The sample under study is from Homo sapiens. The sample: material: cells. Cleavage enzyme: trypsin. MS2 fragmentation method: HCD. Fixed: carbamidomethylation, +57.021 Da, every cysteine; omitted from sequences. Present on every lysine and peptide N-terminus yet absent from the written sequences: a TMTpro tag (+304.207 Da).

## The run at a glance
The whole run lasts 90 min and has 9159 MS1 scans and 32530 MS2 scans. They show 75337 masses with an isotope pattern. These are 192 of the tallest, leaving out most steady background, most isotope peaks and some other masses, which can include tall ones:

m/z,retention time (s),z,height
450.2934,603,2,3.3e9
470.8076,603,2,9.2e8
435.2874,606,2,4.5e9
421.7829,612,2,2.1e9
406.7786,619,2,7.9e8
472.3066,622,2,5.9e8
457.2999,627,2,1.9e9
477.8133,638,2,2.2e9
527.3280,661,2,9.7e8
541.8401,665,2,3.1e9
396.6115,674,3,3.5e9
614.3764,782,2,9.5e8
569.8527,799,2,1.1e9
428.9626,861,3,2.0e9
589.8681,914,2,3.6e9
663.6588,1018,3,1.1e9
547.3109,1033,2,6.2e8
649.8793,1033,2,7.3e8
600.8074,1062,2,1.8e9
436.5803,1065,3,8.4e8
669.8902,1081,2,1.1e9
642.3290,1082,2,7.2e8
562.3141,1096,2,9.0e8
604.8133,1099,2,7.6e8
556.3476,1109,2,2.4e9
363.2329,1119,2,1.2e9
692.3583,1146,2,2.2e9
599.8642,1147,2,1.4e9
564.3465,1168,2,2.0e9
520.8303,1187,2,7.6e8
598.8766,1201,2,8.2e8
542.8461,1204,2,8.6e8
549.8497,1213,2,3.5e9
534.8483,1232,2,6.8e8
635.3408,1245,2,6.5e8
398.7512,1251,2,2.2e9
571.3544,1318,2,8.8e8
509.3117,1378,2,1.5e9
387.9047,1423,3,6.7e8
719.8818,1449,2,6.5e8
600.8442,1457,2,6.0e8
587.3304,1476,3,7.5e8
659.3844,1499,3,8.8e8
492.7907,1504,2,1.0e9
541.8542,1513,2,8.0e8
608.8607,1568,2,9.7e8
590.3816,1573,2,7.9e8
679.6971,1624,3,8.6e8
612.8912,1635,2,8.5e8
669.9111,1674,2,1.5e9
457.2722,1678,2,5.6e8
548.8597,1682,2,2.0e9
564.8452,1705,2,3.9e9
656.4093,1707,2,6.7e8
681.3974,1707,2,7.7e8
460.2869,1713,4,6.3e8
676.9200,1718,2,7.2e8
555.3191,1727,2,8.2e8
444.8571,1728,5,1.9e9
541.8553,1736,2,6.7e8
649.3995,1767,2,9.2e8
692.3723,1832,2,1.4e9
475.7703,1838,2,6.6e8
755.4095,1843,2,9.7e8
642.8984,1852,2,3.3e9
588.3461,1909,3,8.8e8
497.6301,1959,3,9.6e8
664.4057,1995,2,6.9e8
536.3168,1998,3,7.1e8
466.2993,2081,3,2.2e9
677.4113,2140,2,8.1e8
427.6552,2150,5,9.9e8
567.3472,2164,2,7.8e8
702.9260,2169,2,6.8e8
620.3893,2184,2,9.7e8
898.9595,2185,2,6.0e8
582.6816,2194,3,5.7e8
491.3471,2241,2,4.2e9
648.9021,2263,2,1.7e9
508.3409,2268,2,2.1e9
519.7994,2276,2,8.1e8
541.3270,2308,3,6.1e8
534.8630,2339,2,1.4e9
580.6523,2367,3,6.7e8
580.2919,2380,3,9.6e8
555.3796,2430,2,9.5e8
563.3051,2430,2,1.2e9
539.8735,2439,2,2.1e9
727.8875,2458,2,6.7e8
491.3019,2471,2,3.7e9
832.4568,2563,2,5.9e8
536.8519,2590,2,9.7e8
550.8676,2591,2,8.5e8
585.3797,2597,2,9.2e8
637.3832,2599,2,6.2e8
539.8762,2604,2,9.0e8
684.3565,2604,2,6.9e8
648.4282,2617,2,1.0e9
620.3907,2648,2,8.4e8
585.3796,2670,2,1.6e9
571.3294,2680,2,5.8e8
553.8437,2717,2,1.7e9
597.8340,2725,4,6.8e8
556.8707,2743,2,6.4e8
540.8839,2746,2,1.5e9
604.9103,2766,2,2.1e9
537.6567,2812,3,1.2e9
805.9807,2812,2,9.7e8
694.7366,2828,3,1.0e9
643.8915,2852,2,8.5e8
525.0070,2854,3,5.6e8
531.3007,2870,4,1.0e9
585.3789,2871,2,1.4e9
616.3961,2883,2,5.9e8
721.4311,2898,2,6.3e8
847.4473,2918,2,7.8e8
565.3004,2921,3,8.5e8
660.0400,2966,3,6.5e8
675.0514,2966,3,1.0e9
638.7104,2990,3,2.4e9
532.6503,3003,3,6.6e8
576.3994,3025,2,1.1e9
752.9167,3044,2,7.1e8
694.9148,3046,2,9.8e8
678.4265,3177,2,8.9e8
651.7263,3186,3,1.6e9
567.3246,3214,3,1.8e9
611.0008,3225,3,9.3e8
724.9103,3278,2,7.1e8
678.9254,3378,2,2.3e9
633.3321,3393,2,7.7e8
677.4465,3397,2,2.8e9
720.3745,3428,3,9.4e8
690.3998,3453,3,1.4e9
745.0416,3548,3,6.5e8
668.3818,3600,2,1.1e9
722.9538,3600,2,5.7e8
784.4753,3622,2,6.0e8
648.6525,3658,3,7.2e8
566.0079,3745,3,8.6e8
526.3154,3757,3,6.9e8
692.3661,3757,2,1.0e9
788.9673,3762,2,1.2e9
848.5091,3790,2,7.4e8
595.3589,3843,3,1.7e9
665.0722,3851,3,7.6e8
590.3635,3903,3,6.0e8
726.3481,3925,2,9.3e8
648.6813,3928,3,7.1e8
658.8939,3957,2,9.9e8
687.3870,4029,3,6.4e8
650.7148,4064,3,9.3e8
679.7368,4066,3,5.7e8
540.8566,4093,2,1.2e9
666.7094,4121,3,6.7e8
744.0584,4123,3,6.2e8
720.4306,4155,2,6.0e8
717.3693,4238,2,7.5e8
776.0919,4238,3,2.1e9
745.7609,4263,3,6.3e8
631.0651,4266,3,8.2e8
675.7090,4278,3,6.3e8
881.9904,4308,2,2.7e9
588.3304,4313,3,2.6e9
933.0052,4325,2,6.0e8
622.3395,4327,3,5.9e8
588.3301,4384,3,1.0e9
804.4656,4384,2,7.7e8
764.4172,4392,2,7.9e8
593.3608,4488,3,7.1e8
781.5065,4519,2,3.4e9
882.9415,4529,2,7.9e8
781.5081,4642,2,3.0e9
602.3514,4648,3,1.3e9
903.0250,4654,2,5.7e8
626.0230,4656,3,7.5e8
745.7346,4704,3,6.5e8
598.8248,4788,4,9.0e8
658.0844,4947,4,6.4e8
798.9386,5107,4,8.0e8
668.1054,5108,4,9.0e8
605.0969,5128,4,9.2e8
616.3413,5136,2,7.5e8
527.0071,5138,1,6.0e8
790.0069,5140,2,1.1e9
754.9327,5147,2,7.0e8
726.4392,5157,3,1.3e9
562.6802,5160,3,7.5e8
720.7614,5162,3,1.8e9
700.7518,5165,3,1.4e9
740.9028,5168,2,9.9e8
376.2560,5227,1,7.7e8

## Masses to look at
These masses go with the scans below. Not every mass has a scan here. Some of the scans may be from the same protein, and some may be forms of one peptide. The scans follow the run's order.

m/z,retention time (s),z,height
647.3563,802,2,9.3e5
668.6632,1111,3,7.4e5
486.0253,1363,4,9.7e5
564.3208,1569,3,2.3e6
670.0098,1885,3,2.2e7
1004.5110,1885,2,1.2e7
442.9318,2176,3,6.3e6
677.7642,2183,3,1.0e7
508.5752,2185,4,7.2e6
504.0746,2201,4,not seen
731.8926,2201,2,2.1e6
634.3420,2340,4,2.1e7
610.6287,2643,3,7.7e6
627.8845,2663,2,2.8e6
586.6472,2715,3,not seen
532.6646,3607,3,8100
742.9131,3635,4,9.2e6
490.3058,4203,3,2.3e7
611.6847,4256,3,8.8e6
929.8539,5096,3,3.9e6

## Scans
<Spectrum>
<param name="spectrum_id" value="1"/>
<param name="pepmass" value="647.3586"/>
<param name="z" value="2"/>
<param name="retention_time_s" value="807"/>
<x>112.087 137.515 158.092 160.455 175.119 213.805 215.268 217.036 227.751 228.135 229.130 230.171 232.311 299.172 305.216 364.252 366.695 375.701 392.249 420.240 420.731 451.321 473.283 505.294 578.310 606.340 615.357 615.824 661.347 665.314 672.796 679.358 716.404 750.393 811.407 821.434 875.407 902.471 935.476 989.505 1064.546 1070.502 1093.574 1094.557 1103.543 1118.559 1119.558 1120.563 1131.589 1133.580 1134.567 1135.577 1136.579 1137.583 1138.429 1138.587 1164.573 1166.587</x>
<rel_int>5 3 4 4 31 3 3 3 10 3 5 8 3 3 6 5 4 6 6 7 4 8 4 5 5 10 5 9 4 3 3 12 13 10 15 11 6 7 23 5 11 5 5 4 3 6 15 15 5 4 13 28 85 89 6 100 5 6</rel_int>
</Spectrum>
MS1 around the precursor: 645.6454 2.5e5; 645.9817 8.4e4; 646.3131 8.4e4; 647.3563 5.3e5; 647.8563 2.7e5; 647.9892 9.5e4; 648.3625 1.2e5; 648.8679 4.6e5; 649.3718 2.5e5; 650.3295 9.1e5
Peptide: SGETAANIAR
Confidence: 99%
Ion assignments: immonium R-NH3 112.087; y1-NH3 158.092; y1 175.119; y2-NH3 229.130; internal ANI 299.172; cleaved tag 305.216; a1 364.252; b1 392.249; y4 473.283; b3 578.310; y6 615.357; b4-H2O 661.347; b4 679.358; y7 716.404; b5 750.393; b6 821.434; y9 902.471; b7 935.476

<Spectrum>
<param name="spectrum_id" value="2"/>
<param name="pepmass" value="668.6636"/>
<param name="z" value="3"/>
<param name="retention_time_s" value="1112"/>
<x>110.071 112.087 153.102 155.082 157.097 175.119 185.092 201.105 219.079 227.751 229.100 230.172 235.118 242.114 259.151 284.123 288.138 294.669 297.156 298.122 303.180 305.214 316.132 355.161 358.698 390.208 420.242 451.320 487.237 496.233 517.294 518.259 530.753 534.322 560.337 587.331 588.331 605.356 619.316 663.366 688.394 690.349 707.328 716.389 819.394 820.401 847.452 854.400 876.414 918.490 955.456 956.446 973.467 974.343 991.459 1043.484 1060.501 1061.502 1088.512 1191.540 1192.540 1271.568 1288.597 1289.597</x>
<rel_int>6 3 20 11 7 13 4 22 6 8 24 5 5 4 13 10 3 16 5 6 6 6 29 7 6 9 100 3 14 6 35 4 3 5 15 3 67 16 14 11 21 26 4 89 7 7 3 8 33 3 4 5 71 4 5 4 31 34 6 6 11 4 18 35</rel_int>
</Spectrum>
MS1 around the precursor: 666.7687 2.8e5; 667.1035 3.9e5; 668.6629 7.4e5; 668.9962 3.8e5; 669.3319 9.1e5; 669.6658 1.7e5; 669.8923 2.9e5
Peptide: DPAQPMSPGEATQSGAR
Confidence: 99%
Ion assignments: immonium R-NH3 112.087; internal PG 155.082; internal SP-CO 157.097; y1 175.119; internal SP 185.092; internal PM-CO 201.105; internal MS 219.079; internal PM 229.100; internal SPG 242.114; internal PGE 284.123; internal PAQ 297.156; internal PMS-H2O 298.122; y3 303.180; cleaved tag 305.214; internal PMS 316.132; internal PGEA 355.161; y4 390.208; b1 420.242; y10 2+ 487.237; b2 517.294; y11 2+ 530.753; a3 560.337; b3 588.331; y6 619.316; a4 688.394; y7 690.349; b4 716.389; y8 819.394; y8 isotope 820.401; y9 876.414; y10-H2O 955.456; y10-NH3 956.446; y10 973.467; y11-NH3 1043.484; y11 1060.501; y11 isotope 1061.502; y12 1191.540; y13-NH3 1271.568; y13 1288.597

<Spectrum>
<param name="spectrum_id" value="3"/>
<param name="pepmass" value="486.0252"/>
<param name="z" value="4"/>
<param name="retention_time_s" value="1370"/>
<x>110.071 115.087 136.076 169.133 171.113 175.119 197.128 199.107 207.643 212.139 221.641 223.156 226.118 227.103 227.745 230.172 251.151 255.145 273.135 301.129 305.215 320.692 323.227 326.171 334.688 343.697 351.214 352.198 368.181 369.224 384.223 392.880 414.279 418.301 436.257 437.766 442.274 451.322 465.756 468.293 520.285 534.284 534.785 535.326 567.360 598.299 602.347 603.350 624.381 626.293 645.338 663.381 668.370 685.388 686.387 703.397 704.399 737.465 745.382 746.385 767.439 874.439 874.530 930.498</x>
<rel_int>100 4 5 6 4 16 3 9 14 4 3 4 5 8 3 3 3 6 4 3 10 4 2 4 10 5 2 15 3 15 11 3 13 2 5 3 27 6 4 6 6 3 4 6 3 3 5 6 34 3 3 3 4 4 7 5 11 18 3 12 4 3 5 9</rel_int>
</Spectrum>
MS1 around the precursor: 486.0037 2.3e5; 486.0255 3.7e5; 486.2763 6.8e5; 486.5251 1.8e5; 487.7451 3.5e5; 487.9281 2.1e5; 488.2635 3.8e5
Peptide: HPEVYHHLGVVPPR
Confidence: 99%
Ion assignments: immonium H 110.071; immonium Y 136.076; internal VP-CO 169.133; internal LG 171.113; y1 175.119; internal VP 197.128; internal PE-CO 199.107; b1 2+ 221.641; internal HL-CO 223.156; internal PE 227.103; internal HL 251.151; y2-NH3 255.145; internal YH-CO 273.135; internal YH 301.129; cleaved tag 305.215; internal PEV 326.171; b3 2+ 334.688; y3-H2O 351.214; y3-NH3 352.198; y3 369.224; b4 2+ 384.223; a1 414.279; y8 2+ 437.766; b1 442.274; b5 2+ 465.756; y4 468.293; b6 2+ 534.284; b6 2+ isotope 534.785; y5 567.360; y6 624.381; internal PEVYH 626.293; b3 668.370; y7 737.465; b4 767.439; y8 874.530; b5 930.498

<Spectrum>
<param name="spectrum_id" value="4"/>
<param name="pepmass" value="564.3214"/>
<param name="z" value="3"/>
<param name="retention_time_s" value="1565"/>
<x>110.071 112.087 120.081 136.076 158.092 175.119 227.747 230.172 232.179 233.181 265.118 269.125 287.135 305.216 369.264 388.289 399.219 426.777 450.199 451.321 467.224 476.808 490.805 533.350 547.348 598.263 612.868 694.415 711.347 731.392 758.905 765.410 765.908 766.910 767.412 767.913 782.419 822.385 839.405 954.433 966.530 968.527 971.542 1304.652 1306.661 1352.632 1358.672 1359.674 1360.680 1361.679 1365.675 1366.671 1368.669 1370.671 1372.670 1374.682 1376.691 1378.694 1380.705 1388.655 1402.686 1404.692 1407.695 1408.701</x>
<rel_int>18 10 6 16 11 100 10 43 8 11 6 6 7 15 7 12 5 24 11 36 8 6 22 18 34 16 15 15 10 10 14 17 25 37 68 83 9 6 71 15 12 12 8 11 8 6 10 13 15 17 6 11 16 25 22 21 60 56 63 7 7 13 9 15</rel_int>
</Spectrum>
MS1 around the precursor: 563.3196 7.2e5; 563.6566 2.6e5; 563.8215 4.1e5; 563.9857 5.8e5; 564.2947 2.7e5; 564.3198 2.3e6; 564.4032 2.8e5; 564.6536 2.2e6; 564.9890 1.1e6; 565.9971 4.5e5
Peptide: KDQIMYER
Confidence: 99%
Ion assignments: immonium R-NH3 112.087; immonium Y 136.076; y1-NH3 158.092; y1 175.119; y2-NH3 287.135; cleaved tag 305.216; b1 2+ 369.264; b2 2+ 426.777; y3-NH3 450.199; y3 467.224; b3 2+ 490.805; b4 2+ 547.348; y4 598.263; b5 2+ 612.868; y5 711.347; b7 2+ 758.905; y6-NH3 822.385; y6 839.405; y7 954.433

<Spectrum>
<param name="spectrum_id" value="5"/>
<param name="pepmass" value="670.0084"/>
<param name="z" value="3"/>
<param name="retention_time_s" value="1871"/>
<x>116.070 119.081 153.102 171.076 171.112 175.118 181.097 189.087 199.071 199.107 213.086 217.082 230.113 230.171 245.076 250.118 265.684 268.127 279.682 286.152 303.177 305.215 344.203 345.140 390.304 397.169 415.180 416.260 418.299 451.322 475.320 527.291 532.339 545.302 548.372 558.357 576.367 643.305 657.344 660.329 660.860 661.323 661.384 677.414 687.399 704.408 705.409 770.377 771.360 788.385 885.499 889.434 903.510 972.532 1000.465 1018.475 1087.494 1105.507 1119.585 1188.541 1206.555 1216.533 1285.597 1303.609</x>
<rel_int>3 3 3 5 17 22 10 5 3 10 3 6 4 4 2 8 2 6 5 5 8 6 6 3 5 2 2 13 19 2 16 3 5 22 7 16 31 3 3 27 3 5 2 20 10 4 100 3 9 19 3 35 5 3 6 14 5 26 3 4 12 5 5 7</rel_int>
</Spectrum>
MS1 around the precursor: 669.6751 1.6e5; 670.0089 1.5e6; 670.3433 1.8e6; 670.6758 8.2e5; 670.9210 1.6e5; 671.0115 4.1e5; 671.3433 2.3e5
Peptide: LGTEPTSETQDELQR
Confidence: 99%
Ion assignments: internal TS-H2O 171.076; internal PT-CO 171.112; y1 175.118; internal PT-H2O 181.097; internal TS 189.087; internal SE-H2O 199.071; internal PT 199.107; internal SE 217.082; internal TQ 230.113; internal DE 245.076; y2-NH3 286.152; y2 303.177; cleaved tag 305.215; internal TQD 345.140; a1 390.304; internal EPTS 415.180; y3 416.260; b1 418.299; b2 475.320; y4-H2O 527.291; y4 545.302; a3 548.372; b3-H2O 558.357; b3 576.367; y5-NH3 643.305; y5 660.329; a4 677.414; b4-H2O 687.399; b4 705.409; y6-H2O 770.377; y6-NH3 771.360; y6 788.385; b6-H2O 885.499; y7 889.434; b6 903.510; b7-H2O 972.532; y8-H2O 1000.465; y8 1018.475; y9-H2O 1087.494; y9 1105.507; b8 1119.585; y10-H2O 1188.541; y10 1206.555; y11-H2O 1285.597; y11 1303.609

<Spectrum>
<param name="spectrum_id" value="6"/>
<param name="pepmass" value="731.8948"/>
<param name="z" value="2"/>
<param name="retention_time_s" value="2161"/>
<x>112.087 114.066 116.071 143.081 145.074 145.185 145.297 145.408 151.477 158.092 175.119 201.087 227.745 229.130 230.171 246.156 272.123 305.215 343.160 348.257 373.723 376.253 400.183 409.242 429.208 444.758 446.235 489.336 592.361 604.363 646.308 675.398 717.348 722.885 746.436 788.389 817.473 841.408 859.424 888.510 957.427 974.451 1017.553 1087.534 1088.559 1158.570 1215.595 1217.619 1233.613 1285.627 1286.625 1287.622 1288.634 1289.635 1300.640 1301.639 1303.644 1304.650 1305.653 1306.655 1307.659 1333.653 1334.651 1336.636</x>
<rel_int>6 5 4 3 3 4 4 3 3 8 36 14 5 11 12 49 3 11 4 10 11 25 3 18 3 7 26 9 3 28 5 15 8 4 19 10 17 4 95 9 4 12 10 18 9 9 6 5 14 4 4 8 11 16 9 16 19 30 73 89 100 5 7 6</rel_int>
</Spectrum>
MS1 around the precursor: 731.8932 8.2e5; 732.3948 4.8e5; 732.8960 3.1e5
Peptide: ALDAAAAEAEAR
Confidence: 99%
Ion assignments: immonium R-NH3 112.087; internal AA 143.081; y1-NH3 158.092; y1 175.119; internal AE 201.087; y2-NH3 229.130; y2 246.156; internal AAE 272.123; cleaved tag 305.215; internal AAAE 343.160; a1 348.257; b1 376.253; y4-NH3 429.208; y4 446.235; b2 489.336; b3 604.363; y6 646.308; b4 675.398; y7 717.348; p-H2O 2+ 722.885; b5 746.436; y8 788.389; b6 817.473; y9-H2O 841.408; y9 859.424; b7 888.510; y10-NH3 957.427; y10 974.451; b8 1017.553; y11 1087.534

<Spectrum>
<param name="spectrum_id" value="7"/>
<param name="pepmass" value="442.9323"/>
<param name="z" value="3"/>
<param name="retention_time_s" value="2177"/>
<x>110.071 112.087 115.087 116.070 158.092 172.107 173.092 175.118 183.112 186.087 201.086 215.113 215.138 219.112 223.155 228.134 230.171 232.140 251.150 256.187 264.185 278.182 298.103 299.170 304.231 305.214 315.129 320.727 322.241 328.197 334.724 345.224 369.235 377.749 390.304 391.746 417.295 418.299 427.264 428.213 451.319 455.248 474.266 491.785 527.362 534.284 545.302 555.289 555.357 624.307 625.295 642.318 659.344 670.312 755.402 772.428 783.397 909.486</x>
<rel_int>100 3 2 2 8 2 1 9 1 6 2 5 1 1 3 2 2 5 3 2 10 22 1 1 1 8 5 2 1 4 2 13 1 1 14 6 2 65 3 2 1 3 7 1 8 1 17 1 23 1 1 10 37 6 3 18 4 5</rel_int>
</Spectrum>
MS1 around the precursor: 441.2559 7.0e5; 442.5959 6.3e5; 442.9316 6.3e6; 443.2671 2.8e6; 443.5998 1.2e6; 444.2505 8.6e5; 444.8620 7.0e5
Peptide: LHLNAELGR
Confidence: 99%
Ion assignments: immonium H 110.071; immonium R-NH3 112.087; y1-NH3 158.092; internal AE-CO 173.092; y1 175.118; internal NA 186.087; internal AE 201.086; y2-NH3 215.113; internal HL-CO 223.155; internal LN 228.134; y2 232.140; internal HL 251.150; b2 2+ 278.182; internal LNA 299.170; cleaved tag 305.214; internal NAE 315.129; y3-NH3 328.197; b3 2+ 334.724; y3 345.224; a1 390.304; b4 2+ 391.746; b1 418.299; b5 2+ 427.264; internal LNAE 428.213; y8 2+ 455.248; y4 474.266; b6 2+ 491.785; a2 527.362; y5 545.302; b2 555.357; y6-NH3 642.318; y6 659.344; y7-NH3 755.402; y7 772.428; y8 909.486

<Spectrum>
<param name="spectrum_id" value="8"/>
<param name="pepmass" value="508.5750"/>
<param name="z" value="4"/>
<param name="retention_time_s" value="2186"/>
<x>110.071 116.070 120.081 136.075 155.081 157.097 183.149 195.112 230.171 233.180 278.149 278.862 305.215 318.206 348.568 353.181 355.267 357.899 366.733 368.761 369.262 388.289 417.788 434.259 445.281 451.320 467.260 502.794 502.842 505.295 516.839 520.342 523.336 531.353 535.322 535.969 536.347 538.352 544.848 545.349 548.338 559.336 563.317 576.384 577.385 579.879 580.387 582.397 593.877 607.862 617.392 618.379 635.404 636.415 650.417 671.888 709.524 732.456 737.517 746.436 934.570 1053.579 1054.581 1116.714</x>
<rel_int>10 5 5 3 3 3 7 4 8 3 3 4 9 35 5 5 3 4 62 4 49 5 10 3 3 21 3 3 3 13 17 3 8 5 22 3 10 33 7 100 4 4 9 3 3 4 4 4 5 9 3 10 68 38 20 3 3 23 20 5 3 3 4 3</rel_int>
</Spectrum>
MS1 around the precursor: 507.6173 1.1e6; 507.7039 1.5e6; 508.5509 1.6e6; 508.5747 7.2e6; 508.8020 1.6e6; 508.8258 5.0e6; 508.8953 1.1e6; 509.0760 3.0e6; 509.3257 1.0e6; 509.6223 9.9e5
Peptide: KPPTGPLPPSK
Confidence: 99%
Ion assignments: internal GP 155.081; internal PP 195.112; cleaved tag 305.215; y3 2+ 318.206; internal PPTG 353.181; y4 2+ 366.733; b1 2+ 369.262; b2 2+ 417.788; y1 451.320; b4 2+ 516.839; y2-H2O 520.342; b5-H2O 2+ 536.347; y2 538.352; b5 2+ 545.349; internal PPTGPL 563.317; b6 2+ 593.877; y3-H2O 617.392; y3-NH3 618.379; y3 635.404; b7 2+ 650.417; a1 709.524; y4 732.456; b1 737.517

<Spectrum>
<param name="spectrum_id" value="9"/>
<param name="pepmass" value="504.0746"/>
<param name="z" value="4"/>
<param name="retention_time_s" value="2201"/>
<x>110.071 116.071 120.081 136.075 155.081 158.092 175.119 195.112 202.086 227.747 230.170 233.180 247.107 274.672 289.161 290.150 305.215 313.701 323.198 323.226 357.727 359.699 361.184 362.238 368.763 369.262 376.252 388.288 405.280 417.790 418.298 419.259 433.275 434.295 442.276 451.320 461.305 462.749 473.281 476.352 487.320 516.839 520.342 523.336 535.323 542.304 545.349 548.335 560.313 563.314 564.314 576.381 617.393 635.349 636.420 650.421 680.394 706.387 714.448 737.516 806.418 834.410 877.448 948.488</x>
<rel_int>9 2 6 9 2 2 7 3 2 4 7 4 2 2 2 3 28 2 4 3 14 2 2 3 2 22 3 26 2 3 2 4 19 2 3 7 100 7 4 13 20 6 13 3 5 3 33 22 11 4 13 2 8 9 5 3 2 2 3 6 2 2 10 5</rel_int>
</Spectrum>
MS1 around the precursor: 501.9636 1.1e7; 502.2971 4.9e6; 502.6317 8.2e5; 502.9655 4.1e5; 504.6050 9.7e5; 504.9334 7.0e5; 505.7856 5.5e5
Compared with scan 8, the neutral mass is about 18.00 Da lighter. The peaks in common include scan 8's b1, b1 2+, b2 2+, b4 2+, b5 2+, b7 2+ and y1. Moved by the same mass, divided by the ion's charge: that scan's y2 to 520.342, y3 to 617.393, y4 to 714.448, y4 2+ to 357.727.
Peptide: KPPTGPLPPS[-18.0106]K
Confidence: 90%
Ion assignments: cleaved tag 305.215; y4 2+ 357.727; b1 2+ 369.262; b2 2+ 417.790; y1-NH3 434.295; y1 451.320; b4 2+ 516.839; y2 520.342; b5 2+ 545.349; y3 617.393; b7 2+ 650.421; y4 714.448; b1 737.516

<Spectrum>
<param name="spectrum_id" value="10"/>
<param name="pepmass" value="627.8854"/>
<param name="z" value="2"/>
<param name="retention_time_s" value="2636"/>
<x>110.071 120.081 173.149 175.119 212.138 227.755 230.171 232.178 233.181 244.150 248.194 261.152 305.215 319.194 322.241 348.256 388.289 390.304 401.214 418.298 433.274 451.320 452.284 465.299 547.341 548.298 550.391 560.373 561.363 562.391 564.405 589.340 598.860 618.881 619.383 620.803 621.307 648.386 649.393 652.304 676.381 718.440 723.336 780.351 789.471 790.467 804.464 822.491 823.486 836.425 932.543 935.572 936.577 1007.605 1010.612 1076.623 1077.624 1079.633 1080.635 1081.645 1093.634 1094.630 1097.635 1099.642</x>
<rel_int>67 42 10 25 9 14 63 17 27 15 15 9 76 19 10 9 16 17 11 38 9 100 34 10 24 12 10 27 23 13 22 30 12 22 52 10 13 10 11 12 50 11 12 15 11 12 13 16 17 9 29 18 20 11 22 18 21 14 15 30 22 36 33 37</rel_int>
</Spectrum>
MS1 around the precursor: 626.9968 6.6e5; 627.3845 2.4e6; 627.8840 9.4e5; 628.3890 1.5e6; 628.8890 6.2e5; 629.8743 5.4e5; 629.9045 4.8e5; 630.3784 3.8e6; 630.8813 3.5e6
Peptide: not identified

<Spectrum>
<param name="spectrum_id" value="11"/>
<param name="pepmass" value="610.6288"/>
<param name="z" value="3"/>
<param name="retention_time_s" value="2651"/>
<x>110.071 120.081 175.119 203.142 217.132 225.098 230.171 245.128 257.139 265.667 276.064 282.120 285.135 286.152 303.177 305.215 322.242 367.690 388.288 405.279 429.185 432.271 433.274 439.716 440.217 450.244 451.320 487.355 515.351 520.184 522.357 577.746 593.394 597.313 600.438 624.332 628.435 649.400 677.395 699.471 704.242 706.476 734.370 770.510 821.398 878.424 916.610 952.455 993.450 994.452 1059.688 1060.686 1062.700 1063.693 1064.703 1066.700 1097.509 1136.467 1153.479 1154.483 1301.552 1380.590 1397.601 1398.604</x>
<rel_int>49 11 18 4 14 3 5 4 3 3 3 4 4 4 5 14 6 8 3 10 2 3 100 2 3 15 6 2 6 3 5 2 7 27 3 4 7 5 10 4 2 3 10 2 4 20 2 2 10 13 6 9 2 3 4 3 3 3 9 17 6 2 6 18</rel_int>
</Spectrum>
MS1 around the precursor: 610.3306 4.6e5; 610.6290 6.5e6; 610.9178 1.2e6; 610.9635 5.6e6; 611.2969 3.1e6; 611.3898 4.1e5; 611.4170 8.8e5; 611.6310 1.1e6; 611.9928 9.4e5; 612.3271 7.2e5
Peptide: QPFCDGSHFFQR
Confidence: 99%
Ion assignments: immonium H 110.071; immonium F 120.081; y1 175.119; internal PF-CO 217.132; internal SH 225.098; internal PF 245.128; internal HF-CO 257.139; internal CD 276.064; internal GSH 282.120; internal HF 285.135; y2-NH3 286.152; y2 303.177; cleaved tag 305.215; y5 2+ 367.690; a1 405.279; internal GSHF 429.185; b1 433.274; y7 2+ 439.716; y3 450.244; internal PFCD 520.184; y4 597.313; a3 649.400; b3 677.395; y5 734.370; y6 821.398; y7 878.424; b5 952.455; y8 993.450; y9 1153.479; y11 1397.601

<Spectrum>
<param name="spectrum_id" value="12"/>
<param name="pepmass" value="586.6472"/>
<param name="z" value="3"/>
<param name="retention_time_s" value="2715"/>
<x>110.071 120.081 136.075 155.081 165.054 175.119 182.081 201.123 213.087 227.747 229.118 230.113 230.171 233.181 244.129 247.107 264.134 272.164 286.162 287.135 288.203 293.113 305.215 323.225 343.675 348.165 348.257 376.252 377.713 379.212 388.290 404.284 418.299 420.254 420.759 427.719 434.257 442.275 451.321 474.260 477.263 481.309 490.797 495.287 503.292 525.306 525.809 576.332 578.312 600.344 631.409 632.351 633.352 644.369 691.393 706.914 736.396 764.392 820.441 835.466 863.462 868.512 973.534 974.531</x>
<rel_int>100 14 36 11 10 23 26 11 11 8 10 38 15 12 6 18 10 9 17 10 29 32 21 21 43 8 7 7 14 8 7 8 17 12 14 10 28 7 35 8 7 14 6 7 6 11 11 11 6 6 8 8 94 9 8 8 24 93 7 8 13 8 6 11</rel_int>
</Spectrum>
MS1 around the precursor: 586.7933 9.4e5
Peptide: EHDVSLEIQDLR
Confidence: 98%
Ion assignments: immonium H 110.071; y1 175.119; b2 2+ 286.162; y2 288.203; cleaved tag 305.215; b3 2+ 343.675; b5-H2O 2+ 427.719; b1 434.257; y5 644.369; y8 973.534

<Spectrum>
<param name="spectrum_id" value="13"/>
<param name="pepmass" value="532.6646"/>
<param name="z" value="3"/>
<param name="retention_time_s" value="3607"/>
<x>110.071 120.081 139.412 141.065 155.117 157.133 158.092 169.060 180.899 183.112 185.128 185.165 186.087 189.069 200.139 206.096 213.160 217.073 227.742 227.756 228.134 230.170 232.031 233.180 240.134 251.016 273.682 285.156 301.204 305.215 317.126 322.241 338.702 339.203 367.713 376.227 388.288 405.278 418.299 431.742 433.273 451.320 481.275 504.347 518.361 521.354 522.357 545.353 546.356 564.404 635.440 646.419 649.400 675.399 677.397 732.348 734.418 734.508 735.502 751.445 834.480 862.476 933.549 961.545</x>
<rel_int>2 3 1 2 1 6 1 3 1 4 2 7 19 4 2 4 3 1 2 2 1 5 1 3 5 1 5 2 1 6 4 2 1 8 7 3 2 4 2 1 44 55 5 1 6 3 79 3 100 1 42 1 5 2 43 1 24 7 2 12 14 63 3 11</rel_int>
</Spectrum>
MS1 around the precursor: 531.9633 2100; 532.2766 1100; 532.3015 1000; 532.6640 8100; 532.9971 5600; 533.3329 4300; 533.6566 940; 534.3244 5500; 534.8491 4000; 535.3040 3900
Peptide: QLMGQVLAK
Confidence: 99%
Ion assignments: internal LA-CO 157.133; internal GQ-CO 158.092; internal LA 185.128; internal VL-CO 185.165; internal GQ 186.087; internal MG 189.069; internal QV-CO 200.139; internal VL 213.160; internal QV 228.134; internal GQV 285.156; cleaved tag 305.215; internal MGQ 317.126; a1 405.278; b1 433.273; y1 451.320; y2-H2O 504.347; a2 518.361; y2 522.357; b2 546.356; y3 635.440; a3 649.400; b3 677.397; b4 734.418; y4 734.508; a5 834.480; b5 862.476; a6 933.549; b6 961.545

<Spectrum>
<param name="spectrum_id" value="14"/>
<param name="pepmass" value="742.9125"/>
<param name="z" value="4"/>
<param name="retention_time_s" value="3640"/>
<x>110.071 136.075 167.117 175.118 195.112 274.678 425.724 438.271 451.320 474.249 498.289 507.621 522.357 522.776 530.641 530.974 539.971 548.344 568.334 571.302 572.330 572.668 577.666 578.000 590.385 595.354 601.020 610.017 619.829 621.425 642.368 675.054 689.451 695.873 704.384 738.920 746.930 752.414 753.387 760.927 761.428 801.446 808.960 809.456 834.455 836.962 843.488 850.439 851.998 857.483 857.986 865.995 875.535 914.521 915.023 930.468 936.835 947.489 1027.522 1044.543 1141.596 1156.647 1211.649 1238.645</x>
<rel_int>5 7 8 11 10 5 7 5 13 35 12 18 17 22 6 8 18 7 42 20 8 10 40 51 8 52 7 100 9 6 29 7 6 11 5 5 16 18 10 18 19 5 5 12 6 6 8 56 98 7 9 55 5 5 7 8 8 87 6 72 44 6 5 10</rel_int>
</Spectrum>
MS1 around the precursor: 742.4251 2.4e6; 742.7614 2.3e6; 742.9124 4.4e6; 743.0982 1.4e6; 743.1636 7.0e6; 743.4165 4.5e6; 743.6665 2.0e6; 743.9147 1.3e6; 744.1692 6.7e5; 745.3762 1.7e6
Peptide: SRPPEERPPGLPLPPPPPSSSAVFR
Confidence: 99%
Ion assignments: internal PP-CO 167.117; y1 175.118; internal PP 195.112; b2 2+ 274.678; y8 2+ 425.724; y9 2+ 474.249; b11 3+ 507.621; y10 2+ 522.776; b12 3+ 539.971; b2 548.344; y11 2+ 571.302; b13 3+ 577.666; b13 3+ isotope 578.000; b14 3+ 610.017; y12 2+ 619.829; b15 3+ 642.368; b10-NH3 2+ 695.873; b10 2+ 704.384; b11-NH3 2+ 752.414; y7 753.387; b11 2+ 760.927; b11 2+ isotope 761.428; b12 2+ 809.456; y8 850.439; b13-NH3 2+ 857.483; b13-NH3 2+ isotope 857.986; b13 2+ 865.995; b14 2+ 914.521; b14 2+ isotope 915.023; y9-NH3 930.468; y9 947.489; y10-NH3 1027.522; y10 1044.543; y11 1141.596; y12 1238.645

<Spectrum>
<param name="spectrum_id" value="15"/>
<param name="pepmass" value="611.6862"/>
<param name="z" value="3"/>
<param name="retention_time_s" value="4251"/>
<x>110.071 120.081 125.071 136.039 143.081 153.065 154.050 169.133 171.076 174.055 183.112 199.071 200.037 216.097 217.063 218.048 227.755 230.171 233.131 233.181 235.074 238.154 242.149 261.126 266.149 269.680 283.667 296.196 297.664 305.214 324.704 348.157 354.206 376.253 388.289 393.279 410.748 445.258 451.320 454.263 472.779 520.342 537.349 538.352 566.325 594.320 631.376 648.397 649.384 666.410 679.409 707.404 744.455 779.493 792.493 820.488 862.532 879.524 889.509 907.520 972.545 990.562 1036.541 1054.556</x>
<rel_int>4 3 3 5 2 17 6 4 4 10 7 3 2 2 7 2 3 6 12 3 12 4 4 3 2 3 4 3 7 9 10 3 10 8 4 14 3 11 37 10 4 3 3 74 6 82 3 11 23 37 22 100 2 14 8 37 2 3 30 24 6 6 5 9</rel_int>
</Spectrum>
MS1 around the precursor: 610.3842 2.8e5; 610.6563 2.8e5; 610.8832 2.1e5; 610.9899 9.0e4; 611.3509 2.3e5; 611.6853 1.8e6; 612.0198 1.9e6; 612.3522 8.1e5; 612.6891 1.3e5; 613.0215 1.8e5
Peptide: AW[+31.9898]LLSM[+15.9949]IQSK
Confidence: 90%
Ion assignments: internal QS 216.097; internal SM[+15.9949]-H2O 217.063; internal M[+15.9949]I-CO 233.131; internal SM[+15.9949] 235.074; internal IQ 242.149; internal M[+15.9949]I 261.126; y2 2+ 269.680; cleaved tag 305.214; y3-H2O 2+ 324.704; internal LSM[+15.9949] 348.157; b1 376.253; y1 451.320; y2-H2O 520.342; y2 538.352; a2 566.325; b2 594.320; y3-H2O 648.397; y3-NH3 649.384; y3 666.410; a3 679.409; b3 707.404; y4 779.493; a4 792.493; b4 820.488; y5-CH4SO 862.532; a5 879.524; b5-H2O 889.509; b5 907.520; b6-CH4SO 990.562; b6-H2O 1036.541; b6 1054.556

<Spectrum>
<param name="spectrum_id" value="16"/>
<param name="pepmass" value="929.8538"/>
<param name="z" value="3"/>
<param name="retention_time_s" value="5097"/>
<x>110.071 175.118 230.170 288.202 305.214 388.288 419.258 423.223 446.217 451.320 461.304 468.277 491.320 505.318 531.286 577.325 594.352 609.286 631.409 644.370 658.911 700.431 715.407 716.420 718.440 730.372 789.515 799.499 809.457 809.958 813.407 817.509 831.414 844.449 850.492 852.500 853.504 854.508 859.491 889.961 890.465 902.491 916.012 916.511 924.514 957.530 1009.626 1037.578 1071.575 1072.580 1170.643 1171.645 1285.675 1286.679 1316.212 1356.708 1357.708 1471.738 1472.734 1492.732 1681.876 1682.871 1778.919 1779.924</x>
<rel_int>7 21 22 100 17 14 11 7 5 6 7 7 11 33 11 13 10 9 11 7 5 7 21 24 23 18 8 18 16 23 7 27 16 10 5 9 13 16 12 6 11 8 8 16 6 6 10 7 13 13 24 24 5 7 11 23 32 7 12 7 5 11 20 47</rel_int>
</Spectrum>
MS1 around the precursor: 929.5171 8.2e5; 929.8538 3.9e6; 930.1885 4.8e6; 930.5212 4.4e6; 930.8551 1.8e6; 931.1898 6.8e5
Peptide: NGTKPPLDADVNLEAIAGDLR
Confidence: 99%
Ion assignments: y1 175.118; y2 288.202; cleaved tag 305.214; b1 419.258; internal PPLD 423.223; b4 2+ 505.318; y5 531.286; b3 577.325; internal PPLDAD 609.286; internal TKP 631.409; y6 644.370; b7 2+ 658.911; y7 715.407; b8 2+ 716.420; b10 2+ 809.457; b10 2+ isotope 809.958; y8 844.449; y17 2+ 889.961; y17 2+ isotope 890.465; b12 2+ 916.012; b12 2+ isotope 916.511; y9 957.530; b4 1009.626; y10 1071.575; y10 isotope 1072.580; y11 1170.643; y11 isotope 1171.645; y12 1285.675; y12 isotope 1286.679; y13 1356.708; y13 isotope 1357.708; y14 1471.738; y14 isotope 1472.734; y16 1681.876; y17 1778.919

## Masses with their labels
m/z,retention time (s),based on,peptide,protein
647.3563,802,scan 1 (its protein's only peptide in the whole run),SGETAANIAR,ADGRL3 (rests on one peptide)
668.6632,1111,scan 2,DPAQPMSPGEATQSGAR,MYBBP1A
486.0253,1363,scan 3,HPEVYHHLGVVPPR,NVL
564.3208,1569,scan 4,KDQIMYER,NVL
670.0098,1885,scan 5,LGTEPTSETQDELQR,NVL
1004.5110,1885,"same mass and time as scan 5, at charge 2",LGTEPTSETQDELQR,NVL
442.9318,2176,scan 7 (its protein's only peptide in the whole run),LHLNAELGR,SPRYD3 (rests on one peptide)
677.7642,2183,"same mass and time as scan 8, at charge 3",KPPTGPLPPSK,PRRC2A
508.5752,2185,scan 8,KPPTGPLPPSK,PRRC2A
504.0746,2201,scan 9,KPPTGPLPPS[-18.0106]K,PRRC2A
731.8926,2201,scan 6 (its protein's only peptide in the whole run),ALDAAAAEAEAR,MAGED1 (rests on one peptide)
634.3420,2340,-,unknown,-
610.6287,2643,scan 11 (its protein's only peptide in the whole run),QPFCDGSHFFQR,CISD3 (rests on one peptide)
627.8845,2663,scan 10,unknown,-
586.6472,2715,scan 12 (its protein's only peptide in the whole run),EHDVSLEIQDLR,HAPLN3 (rests on one peptide)
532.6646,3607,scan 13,QLMGQVLAK,MYBBP1A
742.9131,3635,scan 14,SRPPEERPPGLPLPPPPPSSSAVFR,PRRC2A
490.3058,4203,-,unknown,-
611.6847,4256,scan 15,AW[+31.9898]LLSM[+15.9949]IQSK,NXF1
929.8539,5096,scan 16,NGTKPPLDADVNLEAIAGDLR,NVL

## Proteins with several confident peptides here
- Scans 2 and 13: 2 peptides of Myb-binding protein 1A (MYBBP1A, Q9BQG0). These scans cover residues 5-21 and 1054-1062 of its 1328 residues.
- Scans 3, 4, 5 and 16: 4 peptides of Nuclear valosin-containing protein-like (NVL, O15381). These scans cover residues 286-299, 516-530, 764-784 and 842-849 of its 856 residues.
- Scans 8, 9 and 14: 2 peptides of Protein PRRC2A (PRRC2A, P48634). These scans cover residues 1196-1206 and 1440-1464 of its 2157 residues.